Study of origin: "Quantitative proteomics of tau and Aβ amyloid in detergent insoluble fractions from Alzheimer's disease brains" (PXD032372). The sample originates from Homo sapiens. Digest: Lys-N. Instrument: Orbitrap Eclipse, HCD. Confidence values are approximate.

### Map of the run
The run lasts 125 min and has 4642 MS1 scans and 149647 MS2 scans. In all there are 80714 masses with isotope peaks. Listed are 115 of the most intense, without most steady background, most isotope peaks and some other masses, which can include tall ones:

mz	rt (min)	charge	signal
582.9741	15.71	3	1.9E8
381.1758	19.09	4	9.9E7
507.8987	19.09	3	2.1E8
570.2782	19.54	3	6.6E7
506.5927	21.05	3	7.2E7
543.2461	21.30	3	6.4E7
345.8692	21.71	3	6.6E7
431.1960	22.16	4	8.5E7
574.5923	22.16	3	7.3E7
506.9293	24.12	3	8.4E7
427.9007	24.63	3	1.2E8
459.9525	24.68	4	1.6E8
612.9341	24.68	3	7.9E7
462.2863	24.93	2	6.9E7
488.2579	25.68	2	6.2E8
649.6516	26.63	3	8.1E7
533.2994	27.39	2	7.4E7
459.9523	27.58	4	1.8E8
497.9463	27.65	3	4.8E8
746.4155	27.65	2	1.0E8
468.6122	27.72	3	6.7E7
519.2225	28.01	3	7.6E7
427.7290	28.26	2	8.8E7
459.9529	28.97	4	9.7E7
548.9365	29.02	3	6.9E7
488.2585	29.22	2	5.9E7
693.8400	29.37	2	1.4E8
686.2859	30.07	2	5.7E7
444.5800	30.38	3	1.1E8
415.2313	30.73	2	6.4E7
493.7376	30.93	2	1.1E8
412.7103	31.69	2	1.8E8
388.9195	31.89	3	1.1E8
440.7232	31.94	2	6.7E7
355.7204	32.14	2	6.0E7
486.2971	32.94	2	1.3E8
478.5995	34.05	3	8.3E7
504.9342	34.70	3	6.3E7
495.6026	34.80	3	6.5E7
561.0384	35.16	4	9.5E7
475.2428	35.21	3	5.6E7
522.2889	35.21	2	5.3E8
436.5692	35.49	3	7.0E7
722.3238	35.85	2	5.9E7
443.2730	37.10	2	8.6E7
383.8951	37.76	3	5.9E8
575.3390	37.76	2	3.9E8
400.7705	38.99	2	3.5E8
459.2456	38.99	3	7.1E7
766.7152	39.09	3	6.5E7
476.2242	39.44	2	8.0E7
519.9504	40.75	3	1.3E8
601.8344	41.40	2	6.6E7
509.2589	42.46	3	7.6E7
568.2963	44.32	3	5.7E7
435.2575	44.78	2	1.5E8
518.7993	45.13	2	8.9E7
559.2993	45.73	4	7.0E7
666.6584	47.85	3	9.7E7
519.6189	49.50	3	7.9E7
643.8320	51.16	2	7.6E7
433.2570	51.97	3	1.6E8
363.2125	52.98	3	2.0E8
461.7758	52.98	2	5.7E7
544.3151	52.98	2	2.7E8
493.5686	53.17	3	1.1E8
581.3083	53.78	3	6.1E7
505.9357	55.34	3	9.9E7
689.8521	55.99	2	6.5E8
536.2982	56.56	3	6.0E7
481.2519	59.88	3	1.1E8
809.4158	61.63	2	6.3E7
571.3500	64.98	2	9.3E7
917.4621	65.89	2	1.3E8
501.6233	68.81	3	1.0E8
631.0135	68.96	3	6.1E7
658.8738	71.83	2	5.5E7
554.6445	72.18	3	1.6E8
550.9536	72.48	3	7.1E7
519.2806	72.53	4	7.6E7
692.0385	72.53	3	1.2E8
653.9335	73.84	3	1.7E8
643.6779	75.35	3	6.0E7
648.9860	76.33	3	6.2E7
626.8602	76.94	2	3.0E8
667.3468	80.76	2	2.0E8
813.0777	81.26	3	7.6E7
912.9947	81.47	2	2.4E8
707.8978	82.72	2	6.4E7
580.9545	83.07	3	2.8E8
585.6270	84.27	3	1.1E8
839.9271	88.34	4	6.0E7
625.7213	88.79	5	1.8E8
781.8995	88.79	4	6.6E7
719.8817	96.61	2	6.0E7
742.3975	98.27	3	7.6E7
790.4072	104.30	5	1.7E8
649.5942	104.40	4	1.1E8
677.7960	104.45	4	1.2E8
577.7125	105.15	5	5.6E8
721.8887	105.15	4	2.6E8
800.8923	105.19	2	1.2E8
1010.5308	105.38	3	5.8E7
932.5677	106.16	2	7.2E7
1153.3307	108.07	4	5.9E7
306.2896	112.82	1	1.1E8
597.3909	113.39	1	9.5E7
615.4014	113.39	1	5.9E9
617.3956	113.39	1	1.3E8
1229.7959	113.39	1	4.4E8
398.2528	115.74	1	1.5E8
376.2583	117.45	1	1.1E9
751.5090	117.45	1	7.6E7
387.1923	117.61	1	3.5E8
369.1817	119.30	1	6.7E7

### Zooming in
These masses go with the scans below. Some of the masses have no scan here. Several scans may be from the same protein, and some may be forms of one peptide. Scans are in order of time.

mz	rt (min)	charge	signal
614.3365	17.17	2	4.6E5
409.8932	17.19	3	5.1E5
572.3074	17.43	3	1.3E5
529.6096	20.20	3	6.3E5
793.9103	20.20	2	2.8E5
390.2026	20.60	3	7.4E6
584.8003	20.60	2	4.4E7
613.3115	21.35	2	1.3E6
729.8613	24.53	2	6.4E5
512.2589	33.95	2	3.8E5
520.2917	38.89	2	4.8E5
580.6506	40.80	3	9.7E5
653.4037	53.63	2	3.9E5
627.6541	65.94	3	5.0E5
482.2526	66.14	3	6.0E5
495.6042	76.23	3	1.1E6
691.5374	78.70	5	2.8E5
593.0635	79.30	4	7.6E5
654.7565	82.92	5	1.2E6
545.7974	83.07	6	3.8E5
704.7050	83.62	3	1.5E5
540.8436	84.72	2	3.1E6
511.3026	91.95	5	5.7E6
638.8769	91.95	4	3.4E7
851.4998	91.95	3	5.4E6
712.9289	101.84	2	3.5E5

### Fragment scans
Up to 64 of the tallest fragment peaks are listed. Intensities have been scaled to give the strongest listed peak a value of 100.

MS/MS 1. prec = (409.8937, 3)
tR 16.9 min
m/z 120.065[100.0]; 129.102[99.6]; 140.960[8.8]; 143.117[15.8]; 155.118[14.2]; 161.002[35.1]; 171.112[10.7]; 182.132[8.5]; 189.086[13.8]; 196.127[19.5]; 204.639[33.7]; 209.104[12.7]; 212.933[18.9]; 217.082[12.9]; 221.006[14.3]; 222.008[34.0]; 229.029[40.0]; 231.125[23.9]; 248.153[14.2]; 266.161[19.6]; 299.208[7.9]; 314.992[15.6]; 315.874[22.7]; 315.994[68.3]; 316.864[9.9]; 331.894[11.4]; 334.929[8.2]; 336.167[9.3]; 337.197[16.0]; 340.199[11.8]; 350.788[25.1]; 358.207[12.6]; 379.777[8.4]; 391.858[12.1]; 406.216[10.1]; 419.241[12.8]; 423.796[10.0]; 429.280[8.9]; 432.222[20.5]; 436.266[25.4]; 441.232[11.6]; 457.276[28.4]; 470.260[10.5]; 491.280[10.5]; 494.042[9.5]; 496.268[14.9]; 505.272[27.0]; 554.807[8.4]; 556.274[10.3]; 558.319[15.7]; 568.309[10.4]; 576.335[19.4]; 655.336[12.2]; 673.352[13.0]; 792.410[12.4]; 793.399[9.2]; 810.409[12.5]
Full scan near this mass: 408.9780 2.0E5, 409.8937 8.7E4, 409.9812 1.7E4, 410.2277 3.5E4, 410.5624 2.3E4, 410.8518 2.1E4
Best candidate: KHAVSEGTKAVT
Estimated probability: 0.99
Assignments: 120.065: y1, 248.153: b2-18, 266.161: b2, 299.208: internal KAV, 337.197: b3, 358.207: internal GTKA, 419.241: b4-17, 436.266: b4, 496.268: b10-18(2+), 505.272: b10(2+), 554.807: b11(2+), 558.319: y6-18, 576.335: y6, 792.410: y8, 810.409: b8

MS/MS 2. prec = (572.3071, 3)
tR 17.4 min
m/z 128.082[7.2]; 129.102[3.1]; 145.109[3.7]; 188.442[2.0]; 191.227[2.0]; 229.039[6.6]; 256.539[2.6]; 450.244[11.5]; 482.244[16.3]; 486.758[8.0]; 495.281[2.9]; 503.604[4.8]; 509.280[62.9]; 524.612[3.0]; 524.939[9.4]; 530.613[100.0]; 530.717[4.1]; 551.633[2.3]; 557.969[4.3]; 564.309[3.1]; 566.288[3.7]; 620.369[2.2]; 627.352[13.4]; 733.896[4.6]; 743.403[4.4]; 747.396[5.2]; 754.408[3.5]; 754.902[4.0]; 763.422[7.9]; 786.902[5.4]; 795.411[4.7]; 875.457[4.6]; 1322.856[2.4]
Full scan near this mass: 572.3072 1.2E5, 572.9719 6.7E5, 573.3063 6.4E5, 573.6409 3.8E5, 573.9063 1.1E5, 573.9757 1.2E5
Best candidate: KKTGSPGSPGAGGVQSTAK
Estimated probability: 0.60
Assignments: 129.102: b2(2+), 486.758: y11(2+), 743.403: b8, 747.396: y8, 875.457: y10

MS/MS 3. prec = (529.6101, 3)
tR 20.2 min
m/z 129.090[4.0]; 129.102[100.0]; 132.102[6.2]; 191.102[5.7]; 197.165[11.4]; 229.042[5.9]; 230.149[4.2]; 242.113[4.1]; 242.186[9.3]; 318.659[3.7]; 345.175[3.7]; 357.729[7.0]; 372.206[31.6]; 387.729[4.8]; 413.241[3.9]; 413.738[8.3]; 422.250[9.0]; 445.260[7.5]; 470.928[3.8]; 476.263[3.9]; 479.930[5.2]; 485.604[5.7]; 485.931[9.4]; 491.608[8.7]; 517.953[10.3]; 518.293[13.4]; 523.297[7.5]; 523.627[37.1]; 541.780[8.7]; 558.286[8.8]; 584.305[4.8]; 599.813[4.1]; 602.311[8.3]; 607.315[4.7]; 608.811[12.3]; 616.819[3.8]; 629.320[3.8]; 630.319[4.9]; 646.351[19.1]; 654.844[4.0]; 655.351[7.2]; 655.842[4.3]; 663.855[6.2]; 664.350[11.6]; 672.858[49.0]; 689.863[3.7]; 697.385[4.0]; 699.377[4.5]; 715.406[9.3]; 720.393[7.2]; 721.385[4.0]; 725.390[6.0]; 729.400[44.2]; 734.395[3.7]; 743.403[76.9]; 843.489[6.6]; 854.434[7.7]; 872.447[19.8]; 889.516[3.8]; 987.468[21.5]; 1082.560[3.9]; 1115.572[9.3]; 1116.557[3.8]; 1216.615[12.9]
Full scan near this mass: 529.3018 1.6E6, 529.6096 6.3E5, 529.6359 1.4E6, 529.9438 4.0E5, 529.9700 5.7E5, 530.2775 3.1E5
Best candidate: KKTGSPGSPGAGGVQSTA
Estimated probability: 0.90
Assignments: 129.102: b2(2+), 191.102: y2, 242.113: internal GSP, 372.206: b8(2+), 541.780: b13(2+), 655.351: b15(2+), 689.863: b16-18(2+), 715.406: a8, 725.390: b8-18, 743.403: b8, 1082.560: b13
Likely also present: KLKTKDEPQRETL, charge 3, m/z 529.30; its peaks: 132.102: y1, 242.186: b2, 518.293: y4, 646.351: y5, 843.489: b7, 872.447: y7, 987.468: y8, 1115.572: y9, 1216.615: y10

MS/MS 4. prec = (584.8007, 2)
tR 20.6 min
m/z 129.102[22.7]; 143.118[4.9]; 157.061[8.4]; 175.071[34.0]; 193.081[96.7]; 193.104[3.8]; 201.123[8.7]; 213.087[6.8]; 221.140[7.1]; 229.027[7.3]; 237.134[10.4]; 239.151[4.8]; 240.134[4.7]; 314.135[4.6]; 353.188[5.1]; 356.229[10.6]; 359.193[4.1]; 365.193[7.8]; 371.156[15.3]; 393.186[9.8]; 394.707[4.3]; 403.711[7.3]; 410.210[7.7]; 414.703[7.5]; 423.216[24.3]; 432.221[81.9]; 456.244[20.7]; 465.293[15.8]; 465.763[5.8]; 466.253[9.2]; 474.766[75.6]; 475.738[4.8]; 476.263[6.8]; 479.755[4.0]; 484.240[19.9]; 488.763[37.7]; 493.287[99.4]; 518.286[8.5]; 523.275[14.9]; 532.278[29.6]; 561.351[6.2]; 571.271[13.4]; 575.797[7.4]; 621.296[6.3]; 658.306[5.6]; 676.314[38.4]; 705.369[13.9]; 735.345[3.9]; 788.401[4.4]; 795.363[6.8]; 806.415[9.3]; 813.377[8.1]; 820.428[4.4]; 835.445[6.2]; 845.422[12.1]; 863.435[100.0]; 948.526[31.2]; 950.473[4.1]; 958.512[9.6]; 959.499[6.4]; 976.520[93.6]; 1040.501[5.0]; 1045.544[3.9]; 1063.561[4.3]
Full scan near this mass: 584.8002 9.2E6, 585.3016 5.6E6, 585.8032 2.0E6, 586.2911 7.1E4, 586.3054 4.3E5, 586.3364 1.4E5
Best candidate: KQVHPDTGISS
Estimated probability: 0.99
Assignments: 175.071: y2-18, 193.081: y2, 201.123: internal IS, 213.087: internal PD, 237.134: internal VH, 239.151: b2-18, 240.134: b2-17, 314.135: internal PDT, 353.188: b6(2+), 356.229: b3, 359.193: internal TGIS, 365.193: internal QVH, 371.156: internal PDTG, 394.707: b7-18(2+), 403.711: b7(2+), 423.216: b8-18(2+), 432.221: b8(2+), 465.293: a4, 476.263: b4-17, 479.755: b9-18(2+), 484.240: internal PDTGI, 488.763: b9(2+), 493.287: b4, 523.275: b10-18(2+), 532.278: b10(2+), 571.271: internal PDTGIS, 575.797: prec-18(2+), 658.306: y7-18, 676.314: y7, 705.369: b6, 788.401: b7-18, 795.363: y8-18, 806.415: b7, 813.377: y8, 835.445: a8, 845.422: b8-18, 863.435: b8, 948.526: a9, 958.512: b9-18, 959.499: b9-17, 976.520: b9, 1040.501: y10, 1045.544: b10-18, 1063.561: b10

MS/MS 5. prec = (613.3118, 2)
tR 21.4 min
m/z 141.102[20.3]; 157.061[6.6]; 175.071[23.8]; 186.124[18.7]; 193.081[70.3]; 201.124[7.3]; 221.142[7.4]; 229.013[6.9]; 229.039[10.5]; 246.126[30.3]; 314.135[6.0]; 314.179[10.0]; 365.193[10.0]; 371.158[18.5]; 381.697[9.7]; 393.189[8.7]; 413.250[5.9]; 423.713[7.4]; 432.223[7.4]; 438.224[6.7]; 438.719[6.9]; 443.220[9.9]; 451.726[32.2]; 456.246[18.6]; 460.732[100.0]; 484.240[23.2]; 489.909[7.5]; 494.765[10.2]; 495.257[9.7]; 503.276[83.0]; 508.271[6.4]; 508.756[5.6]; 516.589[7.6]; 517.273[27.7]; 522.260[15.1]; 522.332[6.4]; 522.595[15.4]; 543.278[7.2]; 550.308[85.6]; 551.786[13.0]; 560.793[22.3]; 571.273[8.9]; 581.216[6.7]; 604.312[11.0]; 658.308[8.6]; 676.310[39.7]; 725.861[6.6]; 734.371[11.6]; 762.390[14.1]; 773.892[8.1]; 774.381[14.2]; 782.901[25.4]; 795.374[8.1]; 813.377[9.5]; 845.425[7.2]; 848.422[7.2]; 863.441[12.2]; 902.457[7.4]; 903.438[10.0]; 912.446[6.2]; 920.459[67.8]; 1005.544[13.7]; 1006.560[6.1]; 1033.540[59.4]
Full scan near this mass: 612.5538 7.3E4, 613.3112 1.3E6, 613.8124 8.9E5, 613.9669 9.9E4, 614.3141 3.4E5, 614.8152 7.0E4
Compared with scan 4, this peptide measures about 57.02 Da heavier. The peaks in common include scan 4's y2, y7 and y8. Moved by the same mass, divided by the ion's charge: that scan's b3 to 413.250, b4 to 550.308, b6 to 762.390, b6(2+) to 381.697, b7 to 863.441.
Best candidate: (cam)-KQVHPDTGISS
Estimated probability: 0.75
Other candidates: K(cam)QVHPDTGISS, 0.15
Assignments for the leading candidate: 175.071: y2-18, 186.124: b1, 193.081: y2, 201.124: internal IS, 314.135: internal PDT, 314.179: b2, 365.193: internal QVH, 371.158: internal PDTG, 381.697: b6(2+), 413.250: b3, 423.713: b7-17(2+), 432.223: b7(2+), 451.726: b8-18(2+), 460.732: b8(2+), 484.240: internal PDTGI, 508.271: b9-18(2+), 508.756: b9-17(2+), 517.273: b9(2+), 550.308: b4, 551.786: b10-18(2+), 560.793: b10(2+), 571.273: internal PDTGIS, 604.312: prec-18(2+), 658.308: y7-18, 676.310: y7, 762.390: b6, 813.377: y8, 845.425: b7-18, 863.441: b7, 902.457: b8-18, 903.438: b8-17, 912.446: y9, 920.459: b8, 1005.544: a9, 1033.540: b9

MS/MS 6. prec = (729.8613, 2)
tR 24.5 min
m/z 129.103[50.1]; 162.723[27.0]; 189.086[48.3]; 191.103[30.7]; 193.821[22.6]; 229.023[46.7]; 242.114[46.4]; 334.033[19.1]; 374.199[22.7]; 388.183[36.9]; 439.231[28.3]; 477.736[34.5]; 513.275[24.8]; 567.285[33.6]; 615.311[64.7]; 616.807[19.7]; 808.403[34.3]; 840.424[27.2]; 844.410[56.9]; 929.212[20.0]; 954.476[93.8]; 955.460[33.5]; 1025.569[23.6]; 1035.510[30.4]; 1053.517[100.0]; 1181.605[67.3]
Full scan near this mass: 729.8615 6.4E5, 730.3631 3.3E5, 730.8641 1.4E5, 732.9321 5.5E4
Against scan 3, the neutral mass is about 128.10 Da lighter. Shared peaks include that scan's y2. Shifted by that mass, divided by the ion's charge: that scan's b8 to 615.311 (b7 here), b13 to 954.476 (b12 here), b13(2+) to 477.736 (b12(2+) here).
Best candidate: KTGSPGSPGAGGVQSTA
Estimated probability: 0.90
Assignments: 189.086: internal ST, 191.103: y2, 242.114: internal GSP, 374.199: b4, 388.183: y4-18, 439.231: internal PGAGGV, 477.736: b12(2+), 615.311: b7, 840.424: b10, 844.410: y10, 954.476: b12, 1035.510: b13-18, 1053.517: b13, 1181.605: b14

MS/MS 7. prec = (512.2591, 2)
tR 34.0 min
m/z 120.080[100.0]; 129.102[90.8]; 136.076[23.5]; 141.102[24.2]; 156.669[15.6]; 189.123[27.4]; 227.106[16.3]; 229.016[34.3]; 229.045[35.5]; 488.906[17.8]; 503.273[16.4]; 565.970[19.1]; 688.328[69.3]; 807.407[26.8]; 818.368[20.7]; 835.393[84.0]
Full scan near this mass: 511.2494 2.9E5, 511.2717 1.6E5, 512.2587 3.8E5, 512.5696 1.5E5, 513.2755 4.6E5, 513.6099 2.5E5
Best candidate: KTAGNSEFLG
Estimated probability: 0.60
Assignments: 120.080: imm(F), 189.123: y2, 688.328: b7, 818.368: b8-17, 835.393: b8

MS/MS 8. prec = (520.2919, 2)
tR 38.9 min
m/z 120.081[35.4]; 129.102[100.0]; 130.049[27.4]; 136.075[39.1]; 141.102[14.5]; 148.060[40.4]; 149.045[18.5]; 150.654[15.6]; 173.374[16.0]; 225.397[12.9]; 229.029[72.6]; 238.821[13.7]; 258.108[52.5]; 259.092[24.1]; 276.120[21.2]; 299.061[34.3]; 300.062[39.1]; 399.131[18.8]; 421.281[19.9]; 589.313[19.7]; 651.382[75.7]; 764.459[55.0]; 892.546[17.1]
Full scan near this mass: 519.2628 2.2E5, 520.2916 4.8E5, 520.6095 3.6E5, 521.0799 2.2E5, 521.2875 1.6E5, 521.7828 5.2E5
Best candidate: KTNPPLIQE
Estimated probability: 0.90
Assignments: 130.049: y1-18, 148.060: y1, 258.108: y2-18, 259.092: y2-17, 276.120: y2, 421.281: internal PPLI, 651.382: b6, 764.459: b7

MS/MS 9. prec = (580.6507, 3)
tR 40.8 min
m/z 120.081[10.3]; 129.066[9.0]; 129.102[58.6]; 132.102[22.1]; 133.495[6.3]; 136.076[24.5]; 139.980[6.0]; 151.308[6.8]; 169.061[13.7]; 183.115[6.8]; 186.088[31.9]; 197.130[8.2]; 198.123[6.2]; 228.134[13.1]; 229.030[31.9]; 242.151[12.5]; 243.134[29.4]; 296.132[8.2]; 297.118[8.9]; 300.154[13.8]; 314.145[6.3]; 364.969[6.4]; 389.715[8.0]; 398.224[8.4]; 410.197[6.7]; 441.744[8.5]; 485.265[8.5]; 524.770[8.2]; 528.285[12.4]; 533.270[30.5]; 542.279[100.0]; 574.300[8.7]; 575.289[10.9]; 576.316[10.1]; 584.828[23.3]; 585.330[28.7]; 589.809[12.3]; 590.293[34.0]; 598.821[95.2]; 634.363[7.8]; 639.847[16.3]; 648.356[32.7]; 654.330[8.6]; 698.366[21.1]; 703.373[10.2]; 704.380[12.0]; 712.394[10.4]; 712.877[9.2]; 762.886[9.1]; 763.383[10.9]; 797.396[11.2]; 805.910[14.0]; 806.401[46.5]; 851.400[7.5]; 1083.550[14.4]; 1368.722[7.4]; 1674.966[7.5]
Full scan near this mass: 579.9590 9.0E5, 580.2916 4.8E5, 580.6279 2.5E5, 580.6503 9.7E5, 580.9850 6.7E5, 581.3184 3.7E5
Best candidate: KARGSPPTSSNIVQGQI
Estimated probability: 0.99
Assignments: 132.102: y1, 183.115: b2-17, 186.088: internal QG, 228.134: internal NI, 242.151: y2-18, 243.134: y2-17, 300.154: y3-17, 314.145: internal QGQ, 389.715: b8-17(2+), 398.224: b8(2+), 441.744: b9(2+), 485.265: b10(2+), 533.270: b11-18(2+), 542.279: b11(2+), 589.809: b12-18(2+), 598.821: b12(2+), 639.847: b13-17(2+), 648.356: b13(2+), 703.373: b14-18(2+), 712.394: b14(2+), 1083.550: b11

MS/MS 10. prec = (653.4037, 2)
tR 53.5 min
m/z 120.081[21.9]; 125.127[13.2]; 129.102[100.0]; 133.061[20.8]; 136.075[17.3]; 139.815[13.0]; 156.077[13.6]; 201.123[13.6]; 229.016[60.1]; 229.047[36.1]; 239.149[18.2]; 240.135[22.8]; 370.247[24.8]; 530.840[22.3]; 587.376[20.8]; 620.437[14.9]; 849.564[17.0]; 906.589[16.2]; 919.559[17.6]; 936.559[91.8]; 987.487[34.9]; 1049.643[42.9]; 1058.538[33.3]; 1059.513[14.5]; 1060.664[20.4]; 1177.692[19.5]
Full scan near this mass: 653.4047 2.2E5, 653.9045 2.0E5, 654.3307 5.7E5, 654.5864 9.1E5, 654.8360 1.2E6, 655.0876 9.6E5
Best candidate: KQIPRILGPGLN
Estimated probability: 0.99
Assignments: 133.061: y1, 239.149: b2-18, 240.135: b2-17, 370.247: b3, 530.840: b10(2+), 587.376: b11(2+), 849.564: b7, 906.589: b8, 936.559: y9, 1049.643: y10, 1060.664: b10, 1177.692: y11

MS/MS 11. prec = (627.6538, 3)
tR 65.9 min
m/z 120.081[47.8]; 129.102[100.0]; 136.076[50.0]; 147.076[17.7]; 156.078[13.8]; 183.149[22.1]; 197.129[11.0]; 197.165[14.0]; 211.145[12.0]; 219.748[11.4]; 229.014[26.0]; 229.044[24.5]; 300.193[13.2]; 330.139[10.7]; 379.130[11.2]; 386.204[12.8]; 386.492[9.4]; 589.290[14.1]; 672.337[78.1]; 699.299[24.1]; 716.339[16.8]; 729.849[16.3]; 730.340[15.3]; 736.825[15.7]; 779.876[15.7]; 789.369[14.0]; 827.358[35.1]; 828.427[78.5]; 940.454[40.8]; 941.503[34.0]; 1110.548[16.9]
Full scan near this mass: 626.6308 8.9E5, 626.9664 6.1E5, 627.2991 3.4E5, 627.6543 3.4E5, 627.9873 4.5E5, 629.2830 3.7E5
Best candidate: KEDYYQILGVPRNASQ
Estimated probability: 0.90
Assignments: 136.076: imm(Y), 147.076: y1, 197.129: internal VP, 386.204: y7(2+), 672.337: y6, 699.299: b5, 827.358: b6, 828.427: y8, 940.454: b7, 941.503: y9, 1110.548: b9

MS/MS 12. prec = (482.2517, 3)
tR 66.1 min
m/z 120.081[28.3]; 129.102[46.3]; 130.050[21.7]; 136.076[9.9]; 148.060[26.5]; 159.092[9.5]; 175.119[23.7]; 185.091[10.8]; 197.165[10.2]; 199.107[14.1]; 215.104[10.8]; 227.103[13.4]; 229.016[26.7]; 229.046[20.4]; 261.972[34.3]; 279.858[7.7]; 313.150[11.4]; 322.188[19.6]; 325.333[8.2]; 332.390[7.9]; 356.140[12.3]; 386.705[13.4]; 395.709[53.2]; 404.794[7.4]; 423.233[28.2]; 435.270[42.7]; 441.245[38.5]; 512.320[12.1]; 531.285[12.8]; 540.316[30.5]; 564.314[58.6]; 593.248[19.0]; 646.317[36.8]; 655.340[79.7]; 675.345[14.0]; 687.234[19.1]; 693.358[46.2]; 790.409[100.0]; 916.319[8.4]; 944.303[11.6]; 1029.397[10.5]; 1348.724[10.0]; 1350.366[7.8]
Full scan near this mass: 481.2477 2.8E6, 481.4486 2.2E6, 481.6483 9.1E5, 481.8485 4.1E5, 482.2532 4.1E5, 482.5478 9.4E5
Best candidate: KGGPTVDPEELFR
Estimated probability: 0.99
Assignments: 120.081: imm(F), 175.119: y1, 199.107: internal PT, 215.104: internal VD, 227.103: internal PE, 313.150: internal GGPT, 322.188: y2, 386.705: y6-18(2+), 395.709: y6(2+), 423.233: b5-18, 435.270: y3, 441.245: b5, 512.320: a6, 540.316: b6, 564.314: y4, 655.340: b7, 675.345: y5-18, 693.358: y5, 790.409: y6

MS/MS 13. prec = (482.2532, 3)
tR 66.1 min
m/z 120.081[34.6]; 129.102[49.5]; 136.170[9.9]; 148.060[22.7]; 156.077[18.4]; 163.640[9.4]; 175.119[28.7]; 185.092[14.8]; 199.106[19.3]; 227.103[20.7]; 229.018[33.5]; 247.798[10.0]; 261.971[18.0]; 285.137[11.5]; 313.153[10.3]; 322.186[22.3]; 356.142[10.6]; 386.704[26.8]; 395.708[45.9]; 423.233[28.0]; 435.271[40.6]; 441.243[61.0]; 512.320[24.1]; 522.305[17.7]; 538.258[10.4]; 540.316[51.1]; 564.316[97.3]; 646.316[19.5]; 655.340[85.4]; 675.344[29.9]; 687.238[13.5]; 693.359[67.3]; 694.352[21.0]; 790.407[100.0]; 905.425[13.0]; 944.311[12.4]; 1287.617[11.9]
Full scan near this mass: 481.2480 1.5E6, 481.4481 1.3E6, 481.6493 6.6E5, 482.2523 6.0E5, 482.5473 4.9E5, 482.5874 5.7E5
The same precursor as scan 12 and at about the same time. Recurring here: that scan's b7, y1, y2, y3, y4, y5, y6 and y6(2+).
Best candidate: KGGPTVDPEELFR
Estimated probability: 0.99
Assignments: 120.081: imm(F), 175.119: y1, 199.106: internal PT, 227.103: internal PE, 313.153: internal GGPT, 322.186: y2, 356.142: internal PEE, 386.704: y6-18(2+), 395.708: y6(2+), 423.233: b5-18, 435.271: y3, 441.243: b5, 512.320: a6, 522.305: b6-18, 540.316: b6, 564.316: y4, 655.340: b7, 675.344: y5-18, 693.359: y5, 790.407: y6, 905.425: y7

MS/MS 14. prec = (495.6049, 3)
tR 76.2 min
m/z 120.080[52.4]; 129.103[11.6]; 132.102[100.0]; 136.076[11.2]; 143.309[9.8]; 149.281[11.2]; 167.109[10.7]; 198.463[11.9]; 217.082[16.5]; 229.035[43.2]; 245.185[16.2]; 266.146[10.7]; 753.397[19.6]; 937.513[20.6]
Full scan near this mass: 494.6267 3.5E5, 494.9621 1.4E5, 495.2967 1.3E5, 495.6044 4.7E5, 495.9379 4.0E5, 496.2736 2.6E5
Best candidate: KKYDAFLASESLI
Estimated probability: 0.90
Assignments: 120.080: imm(F), 129.103: b2(2+), 132.102: y1, 136.076: imm(Y), 217.082: internal SE, 245.185: y2, 753.397: b6, 937.513: b8

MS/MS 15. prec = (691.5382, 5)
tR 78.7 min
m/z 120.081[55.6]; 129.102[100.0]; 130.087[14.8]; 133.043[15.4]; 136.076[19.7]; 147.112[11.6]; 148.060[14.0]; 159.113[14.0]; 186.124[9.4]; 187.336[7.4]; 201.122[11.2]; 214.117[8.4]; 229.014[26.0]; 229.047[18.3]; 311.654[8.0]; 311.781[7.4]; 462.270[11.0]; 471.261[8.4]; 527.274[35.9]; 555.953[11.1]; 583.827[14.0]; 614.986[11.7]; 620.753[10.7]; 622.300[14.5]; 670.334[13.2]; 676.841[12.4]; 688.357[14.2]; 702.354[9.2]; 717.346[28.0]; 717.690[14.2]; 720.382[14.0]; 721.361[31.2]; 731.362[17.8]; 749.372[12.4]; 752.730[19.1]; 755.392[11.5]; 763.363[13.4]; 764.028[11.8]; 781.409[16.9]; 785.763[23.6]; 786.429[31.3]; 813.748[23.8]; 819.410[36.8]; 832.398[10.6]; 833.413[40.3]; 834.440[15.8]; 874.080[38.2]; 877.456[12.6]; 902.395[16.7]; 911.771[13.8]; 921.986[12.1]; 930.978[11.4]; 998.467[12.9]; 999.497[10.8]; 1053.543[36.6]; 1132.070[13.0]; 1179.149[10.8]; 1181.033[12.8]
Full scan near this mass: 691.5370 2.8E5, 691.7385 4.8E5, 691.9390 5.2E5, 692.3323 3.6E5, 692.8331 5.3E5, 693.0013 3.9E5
Best candidate: KFSVC(cam)VLGDQQHC(cam)DEAKAVDIPHMDIEALK
Estimated probability: 0.90
Assignments: 120.081: imm(F), 129.102: y1-18, 130.087: y1-17, 133.043: imm(C(cam)), 147.112: y1, 311.654: b5(2+), 462.270: b4, 527.274: y9(2+), 622.300: b5, 721.361: b6, 731.362: y19(3+), 763.363: b20(3+), 781.409: y14-18(2+), 833.413: b22(3+), 834.440: b7, 874.080: y23(3+), 902.395: b15(2+), 911.771: y24(3+), 1053.543: y9

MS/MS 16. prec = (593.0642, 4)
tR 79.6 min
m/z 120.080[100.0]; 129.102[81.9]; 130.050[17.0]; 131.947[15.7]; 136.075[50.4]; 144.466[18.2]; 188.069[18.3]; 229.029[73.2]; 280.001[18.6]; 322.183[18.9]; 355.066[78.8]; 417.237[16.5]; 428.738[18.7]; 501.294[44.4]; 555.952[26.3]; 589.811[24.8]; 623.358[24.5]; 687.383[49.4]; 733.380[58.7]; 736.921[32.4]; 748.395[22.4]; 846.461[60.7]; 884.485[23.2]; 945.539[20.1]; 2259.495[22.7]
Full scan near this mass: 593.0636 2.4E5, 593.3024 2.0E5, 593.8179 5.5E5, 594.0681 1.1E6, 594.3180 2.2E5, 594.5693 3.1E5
Best candidate: KEKFSQLAEAYEVLSDEVKR
Estimated probability: 0.60
Assignments: 120.080: imm(F), 136.075: imm(Y), 733.380: y6, 748.395: b6, 846.461: y7, 945.539: y8

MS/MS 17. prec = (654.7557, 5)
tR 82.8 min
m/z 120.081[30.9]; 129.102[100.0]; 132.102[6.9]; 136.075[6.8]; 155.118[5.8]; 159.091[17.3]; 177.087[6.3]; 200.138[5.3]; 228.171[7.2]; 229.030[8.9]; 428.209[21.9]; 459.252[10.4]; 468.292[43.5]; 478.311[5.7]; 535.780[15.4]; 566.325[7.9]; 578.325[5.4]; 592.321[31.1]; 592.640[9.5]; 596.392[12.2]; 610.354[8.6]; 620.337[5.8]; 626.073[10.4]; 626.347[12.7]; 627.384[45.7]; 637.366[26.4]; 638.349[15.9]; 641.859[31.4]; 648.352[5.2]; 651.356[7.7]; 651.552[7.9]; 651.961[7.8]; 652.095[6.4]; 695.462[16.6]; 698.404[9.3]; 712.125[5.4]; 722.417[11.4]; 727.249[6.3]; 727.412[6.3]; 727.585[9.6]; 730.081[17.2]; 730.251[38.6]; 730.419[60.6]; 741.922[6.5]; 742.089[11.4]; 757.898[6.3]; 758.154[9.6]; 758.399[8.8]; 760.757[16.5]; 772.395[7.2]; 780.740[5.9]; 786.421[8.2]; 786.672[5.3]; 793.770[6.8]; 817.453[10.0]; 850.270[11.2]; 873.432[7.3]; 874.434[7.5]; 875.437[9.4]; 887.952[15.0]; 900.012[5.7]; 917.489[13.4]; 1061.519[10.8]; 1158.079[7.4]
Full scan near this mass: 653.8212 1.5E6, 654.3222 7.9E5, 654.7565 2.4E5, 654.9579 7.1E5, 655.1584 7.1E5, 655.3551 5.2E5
Best candidate: KIAILHENFTTVKPEDAYEDFIVKPPVR
Estimated probability: 0.60
Assignments: 120.081: imm(F), 136.075: imm(Y), 468.292: y4, 478.311: y8(2+), 592.321: y25(5+), 596.392: y5, 626.347: b11-17(2+), 651.356: prec-17(5+), 651.552: prec-17(5+) isotope, 695.462: y6, 772.395: b20(3+), 887.952: y15(2+), 1158.079: b20(2+)

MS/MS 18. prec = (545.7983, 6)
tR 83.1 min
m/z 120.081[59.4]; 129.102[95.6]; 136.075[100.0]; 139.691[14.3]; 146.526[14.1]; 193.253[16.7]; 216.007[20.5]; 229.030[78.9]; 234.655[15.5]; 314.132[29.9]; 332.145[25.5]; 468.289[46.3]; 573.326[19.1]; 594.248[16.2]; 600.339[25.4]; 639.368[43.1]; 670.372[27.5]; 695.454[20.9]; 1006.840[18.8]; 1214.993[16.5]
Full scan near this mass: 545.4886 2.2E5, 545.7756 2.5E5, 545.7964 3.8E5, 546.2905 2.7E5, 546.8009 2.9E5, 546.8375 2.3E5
Best candidate: KIAILHENFTTVKPEDAYEDFIVKPPVR
Estimated probability: 0.60
Assignments: 120.081: imm(F), 136.075: imm(Y), 234.655: y4(2+), 468.289: y4, 600.339: y10(2+), 695.454: y6

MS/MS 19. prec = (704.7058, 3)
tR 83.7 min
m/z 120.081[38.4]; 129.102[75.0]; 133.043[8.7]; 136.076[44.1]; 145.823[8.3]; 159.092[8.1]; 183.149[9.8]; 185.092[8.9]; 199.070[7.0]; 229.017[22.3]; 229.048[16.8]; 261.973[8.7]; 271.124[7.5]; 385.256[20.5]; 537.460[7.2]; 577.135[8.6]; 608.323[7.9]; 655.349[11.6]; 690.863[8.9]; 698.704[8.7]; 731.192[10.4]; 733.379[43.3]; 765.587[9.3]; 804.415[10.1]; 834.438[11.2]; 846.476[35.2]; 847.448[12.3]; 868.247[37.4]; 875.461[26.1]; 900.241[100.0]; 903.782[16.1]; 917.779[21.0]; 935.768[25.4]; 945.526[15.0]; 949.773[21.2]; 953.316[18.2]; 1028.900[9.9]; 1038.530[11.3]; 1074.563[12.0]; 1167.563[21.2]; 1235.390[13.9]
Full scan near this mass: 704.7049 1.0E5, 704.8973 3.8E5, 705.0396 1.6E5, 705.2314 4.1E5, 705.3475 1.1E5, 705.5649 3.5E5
Best candidate: KFSQLAEAYEVLSDEVKR
Estimated probability: 0.90
Assignments: 120.081: imm(F), 136.076: imm(Y), 385.256: y3-17, 698.704: prec-18(3+), 733.379: y6, 804.415: b7, 846.476: y7, 875.461: b8, 945.526: y8, 1038.530: b9, 1074.563: y9, 1167.563: b10

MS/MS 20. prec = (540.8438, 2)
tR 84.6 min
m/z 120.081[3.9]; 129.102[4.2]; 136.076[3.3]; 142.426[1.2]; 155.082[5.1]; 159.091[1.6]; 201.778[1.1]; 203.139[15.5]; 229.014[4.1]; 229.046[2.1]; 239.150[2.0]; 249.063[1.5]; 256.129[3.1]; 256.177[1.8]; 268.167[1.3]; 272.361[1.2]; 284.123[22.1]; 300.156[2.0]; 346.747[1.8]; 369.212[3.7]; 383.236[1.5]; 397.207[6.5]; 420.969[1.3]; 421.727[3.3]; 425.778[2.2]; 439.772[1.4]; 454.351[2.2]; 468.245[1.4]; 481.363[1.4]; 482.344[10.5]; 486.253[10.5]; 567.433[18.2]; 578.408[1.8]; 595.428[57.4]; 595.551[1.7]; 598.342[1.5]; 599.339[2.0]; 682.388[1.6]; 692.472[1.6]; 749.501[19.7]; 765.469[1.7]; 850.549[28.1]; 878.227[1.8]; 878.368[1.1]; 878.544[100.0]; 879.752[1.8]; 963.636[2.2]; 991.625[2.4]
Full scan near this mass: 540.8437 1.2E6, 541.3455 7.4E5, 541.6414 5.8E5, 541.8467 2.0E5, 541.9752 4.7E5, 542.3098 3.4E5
Best candidate: VRLLLPGELA
Estimated probability: 0.99
Assignments: 155.082: internal PG, 203.139: y2, 239.150: b2-17, 256.177: b2, 268.167: internal LPG, 284.123: internal PGE, 300.156: internal GEL, 346.747: b6(2+), 397.207: internal LPGE, 439.772: b8(2+), 454.351: a4, 468.245: y5-18, 482.344: b4, 486.253: y5, 567.433: a5, 578.408: b5-17, 595.428: b5, 599.339: y6, 692.472: b6, 749.501: b7, 850.549: a8, 878.544: b8, 963.636: a9, 991.625: b9

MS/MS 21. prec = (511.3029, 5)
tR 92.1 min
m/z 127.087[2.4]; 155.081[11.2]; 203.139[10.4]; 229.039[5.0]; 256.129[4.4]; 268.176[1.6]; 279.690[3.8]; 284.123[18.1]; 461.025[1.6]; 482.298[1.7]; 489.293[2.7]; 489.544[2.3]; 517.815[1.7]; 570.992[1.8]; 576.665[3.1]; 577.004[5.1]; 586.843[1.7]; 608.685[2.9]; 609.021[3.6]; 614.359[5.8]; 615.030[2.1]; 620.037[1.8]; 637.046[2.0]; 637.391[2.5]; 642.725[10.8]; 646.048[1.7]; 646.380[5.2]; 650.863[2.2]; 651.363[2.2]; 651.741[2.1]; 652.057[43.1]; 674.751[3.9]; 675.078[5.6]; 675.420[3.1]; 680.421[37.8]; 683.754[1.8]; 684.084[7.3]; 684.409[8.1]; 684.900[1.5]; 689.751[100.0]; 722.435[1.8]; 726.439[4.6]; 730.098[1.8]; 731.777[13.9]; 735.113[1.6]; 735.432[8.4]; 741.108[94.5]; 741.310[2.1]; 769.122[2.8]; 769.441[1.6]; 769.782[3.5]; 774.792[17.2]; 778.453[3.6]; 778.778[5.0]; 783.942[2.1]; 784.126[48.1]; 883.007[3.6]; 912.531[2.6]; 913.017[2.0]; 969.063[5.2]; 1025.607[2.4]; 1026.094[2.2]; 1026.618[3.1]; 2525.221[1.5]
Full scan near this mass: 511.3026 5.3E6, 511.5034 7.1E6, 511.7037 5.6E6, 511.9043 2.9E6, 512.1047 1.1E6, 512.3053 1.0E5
Best candidate: KRSTITSREIQTAVRLLLPGELA
Estimated probability: 0.90
Assignments: 127.087: internal PG-28, 155.081: internal PG, 203.139: y2, 268.176: b2-17, 284.123: internal PGE, 482.298: y9-18(2+), 576.665: b15(3+), 577.004: b15(3+) isotope, 586.843: b10(2+), 614.359: b16(3+), 650.863: b11(2+), 651.363: b11(2+) isotope, 652.057: b17(3+), 689.751: b18(3+), 741.108: b20(3+), 784.126: b21(3+), 912.531: b8-18, 969.063: b17-17(2+), 1025.607: b18-17(2+)

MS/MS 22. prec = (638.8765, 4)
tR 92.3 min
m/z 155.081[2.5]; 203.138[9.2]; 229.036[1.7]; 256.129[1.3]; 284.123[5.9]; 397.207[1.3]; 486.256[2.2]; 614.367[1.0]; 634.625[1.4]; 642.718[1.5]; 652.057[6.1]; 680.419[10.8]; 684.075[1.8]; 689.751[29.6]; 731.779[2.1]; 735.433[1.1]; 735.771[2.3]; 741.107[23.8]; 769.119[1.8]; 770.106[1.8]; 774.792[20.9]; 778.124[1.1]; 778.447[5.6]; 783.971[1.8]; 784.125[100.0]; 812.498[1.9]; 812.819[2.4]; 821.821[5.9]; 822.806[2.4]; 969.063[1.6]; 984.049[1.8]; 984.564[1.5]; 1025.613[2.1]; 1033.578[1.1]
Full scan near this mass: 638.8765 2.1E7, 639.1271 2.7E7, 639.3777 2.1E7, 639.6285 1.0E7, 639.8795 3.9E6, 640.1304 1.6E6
Same neutral mass as scan 21, at another charge and at about the same time. Shared peaks include scan 21's b16(3+), b17(3+), b18(3+), b20(3+), b21(3+) and y2.
Best candidate: KRSTITSREIQTAVRLLLPGELA
Estimated probability: 0.90
Assignments: 155.081: internal PG, 203.138: y2, 284.123: internal PGE, 397.207: internal LPGE, 486.256: y5, 614.367: b16(3+), 634.625: prec-17(4+), 652.057: b17(3+), 689.751: b18(3+), 741.107: b20(3+), 784.125: b21(3+), 821.821: b22(3+), 969.063: b17-17(2+), 1025.613: b18-17(2+)

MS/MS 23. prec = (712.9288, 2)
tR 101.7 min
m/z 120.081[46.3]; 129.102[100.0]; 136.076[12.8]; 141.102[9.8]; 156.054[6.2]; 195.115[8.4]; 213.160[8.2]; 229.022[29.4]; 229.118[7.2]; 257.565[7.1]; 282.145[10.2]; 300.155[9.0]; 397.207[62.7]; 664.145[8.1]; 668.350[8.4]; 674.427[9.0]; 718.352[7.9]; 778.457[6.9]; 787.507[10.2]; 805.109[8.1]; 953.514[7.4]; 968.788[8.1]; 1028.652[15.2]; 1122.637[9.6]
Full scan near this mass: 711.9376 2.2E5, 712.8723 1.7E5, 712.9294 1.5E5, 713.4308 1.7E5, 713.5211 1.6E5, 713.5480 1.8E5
Best candidate: KALTFLLLQPPSP
Estimated probability: 0.90
Assignments: 120.081: imm(F), 282.145: y3-18, 300.155: y3, 397.207: y4, 674.427: b6, 787.507: b7, 1028.652: b9

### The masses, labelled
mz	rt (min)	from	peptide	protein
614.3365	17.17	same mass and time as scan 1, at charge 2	KHAVSEGTKAVT	H2BC5 (or a close relative)
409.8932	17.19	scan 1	KHAVSEGTKAVT	H2BC5 (or a close relative)
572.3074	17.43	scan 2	KKTGSPGSPGAGGVQSTAK (uncertain)	DYNC1LI2, if the peptide is right
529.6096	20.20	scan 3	KKTGSPGSPGAGGVQSTA	DYNC1LI2
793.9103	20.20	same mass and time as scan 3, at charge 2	KKTGSPGSPGAGGVQSTA	DYNC1LI2
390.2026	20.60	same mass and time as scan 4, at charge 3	KQVHPDTGISS	H2BC5 (or a close relative)
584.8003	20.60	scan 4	KQVHPDTGISS	H2BC5 (or a close relative)
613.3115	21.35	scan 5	(cam)-KQVHPDTGISS (site uncertain)	H2BC5 (or a close relative)
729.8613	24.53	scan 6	KTGSPGSPGAGGVQSTA	DYNC1LI2
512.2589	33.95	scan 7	KTAGNSEFLG (uncertain)	EIF4G2, if the peptide is right
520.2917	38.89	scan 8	KTNPPLIQE	EIF4G2
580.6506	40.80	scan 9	KARGSPPTSSNIVQGQI	WDR7
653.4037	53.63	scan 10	KQIPRILGPGLN	RPL10A
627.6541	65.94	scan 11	KEDYYQILGVPRNASQ	DNAJA3
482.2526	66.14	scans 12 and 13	KGGPTVDPEELFR	DNAJA3
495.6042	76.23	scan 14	KKYDAFLASESLI	RPL10A
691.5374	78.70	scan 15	KFSVC(cam)VLGDQQHC(cam)DEAKAVDIPHMDIEALK	RPL10A
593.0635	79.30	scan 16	KEKFSQLAEAYEVLSDEVKR (uncertain)	DNAJA3, if the peptide is right
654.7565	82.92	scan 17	KIAILHENFTTVKPEDAYEDFIVKPPVR (uncertain)	DYNC1LI2, if the peptide is right
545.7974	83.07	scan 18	KIAILHENFTTVKPEDAYEDFIVKPPVR (uncertain)	DYNC1LI2, if the peptide is right
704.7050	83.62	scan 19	KFSQLAEAYEVLSDEVKR	DNAJA3
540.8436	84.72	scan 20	VRLLLPGELA	H2BC5 (or a close relative)
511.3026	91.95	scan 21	KRSTITSREIQTAVRLLLPGELA	H2BC5 (or a close relative)
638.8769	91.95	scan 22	KRSTITSREIQTAVRLLLPGELA	H2BC5 (or a close relative)
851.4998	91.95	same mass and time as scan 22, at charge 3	KRSTITSREIQTAVRLLLPGELA	H2BC5 (or a close relative)
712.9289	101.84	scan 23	KALTFLLLQPPSP	WDR7

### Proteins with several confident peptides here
- Scans 1, 4, 5, 20, 21 and 22: 4 peptides of Histone H2B type 1-D (H2BC5, P58876). These scans cover residues 47-57 and 86-120 of its 126 residues. Each could also come from a close relative.
- Scans 3 and 6: 2 peptides of Cytoplasmic dynein 1 light intermediate chain 2 (DYNC1LI2, O43237). These scans cover residues 439-456 of its 492 residues. Scans 2, 17 and 18 may belong here too.
- Scans 9 and 23: 2 peptides of WD repeat-containing protein 7 (WDR7, Q9Y4E6). These scans cover residues 931-947 and 1177-1189 of its 1490 residues.
- Scans 10, 14 and 15: 3 peptides of Large ribosomal subunit protein uL1 (RPL10A, P62906). These scans cover residues 62-91 and 105-129 of its 217 residues.
- Scans 11, 12, 13 and 19: 3 peptides of DnaJ homolog subfamily A member 3, mitochondrial (DNAJA3, Q96EY1). These scans cover residues 91-106, 134-151 and 175-187 of its 480 residues. Scan 16 may belong here too.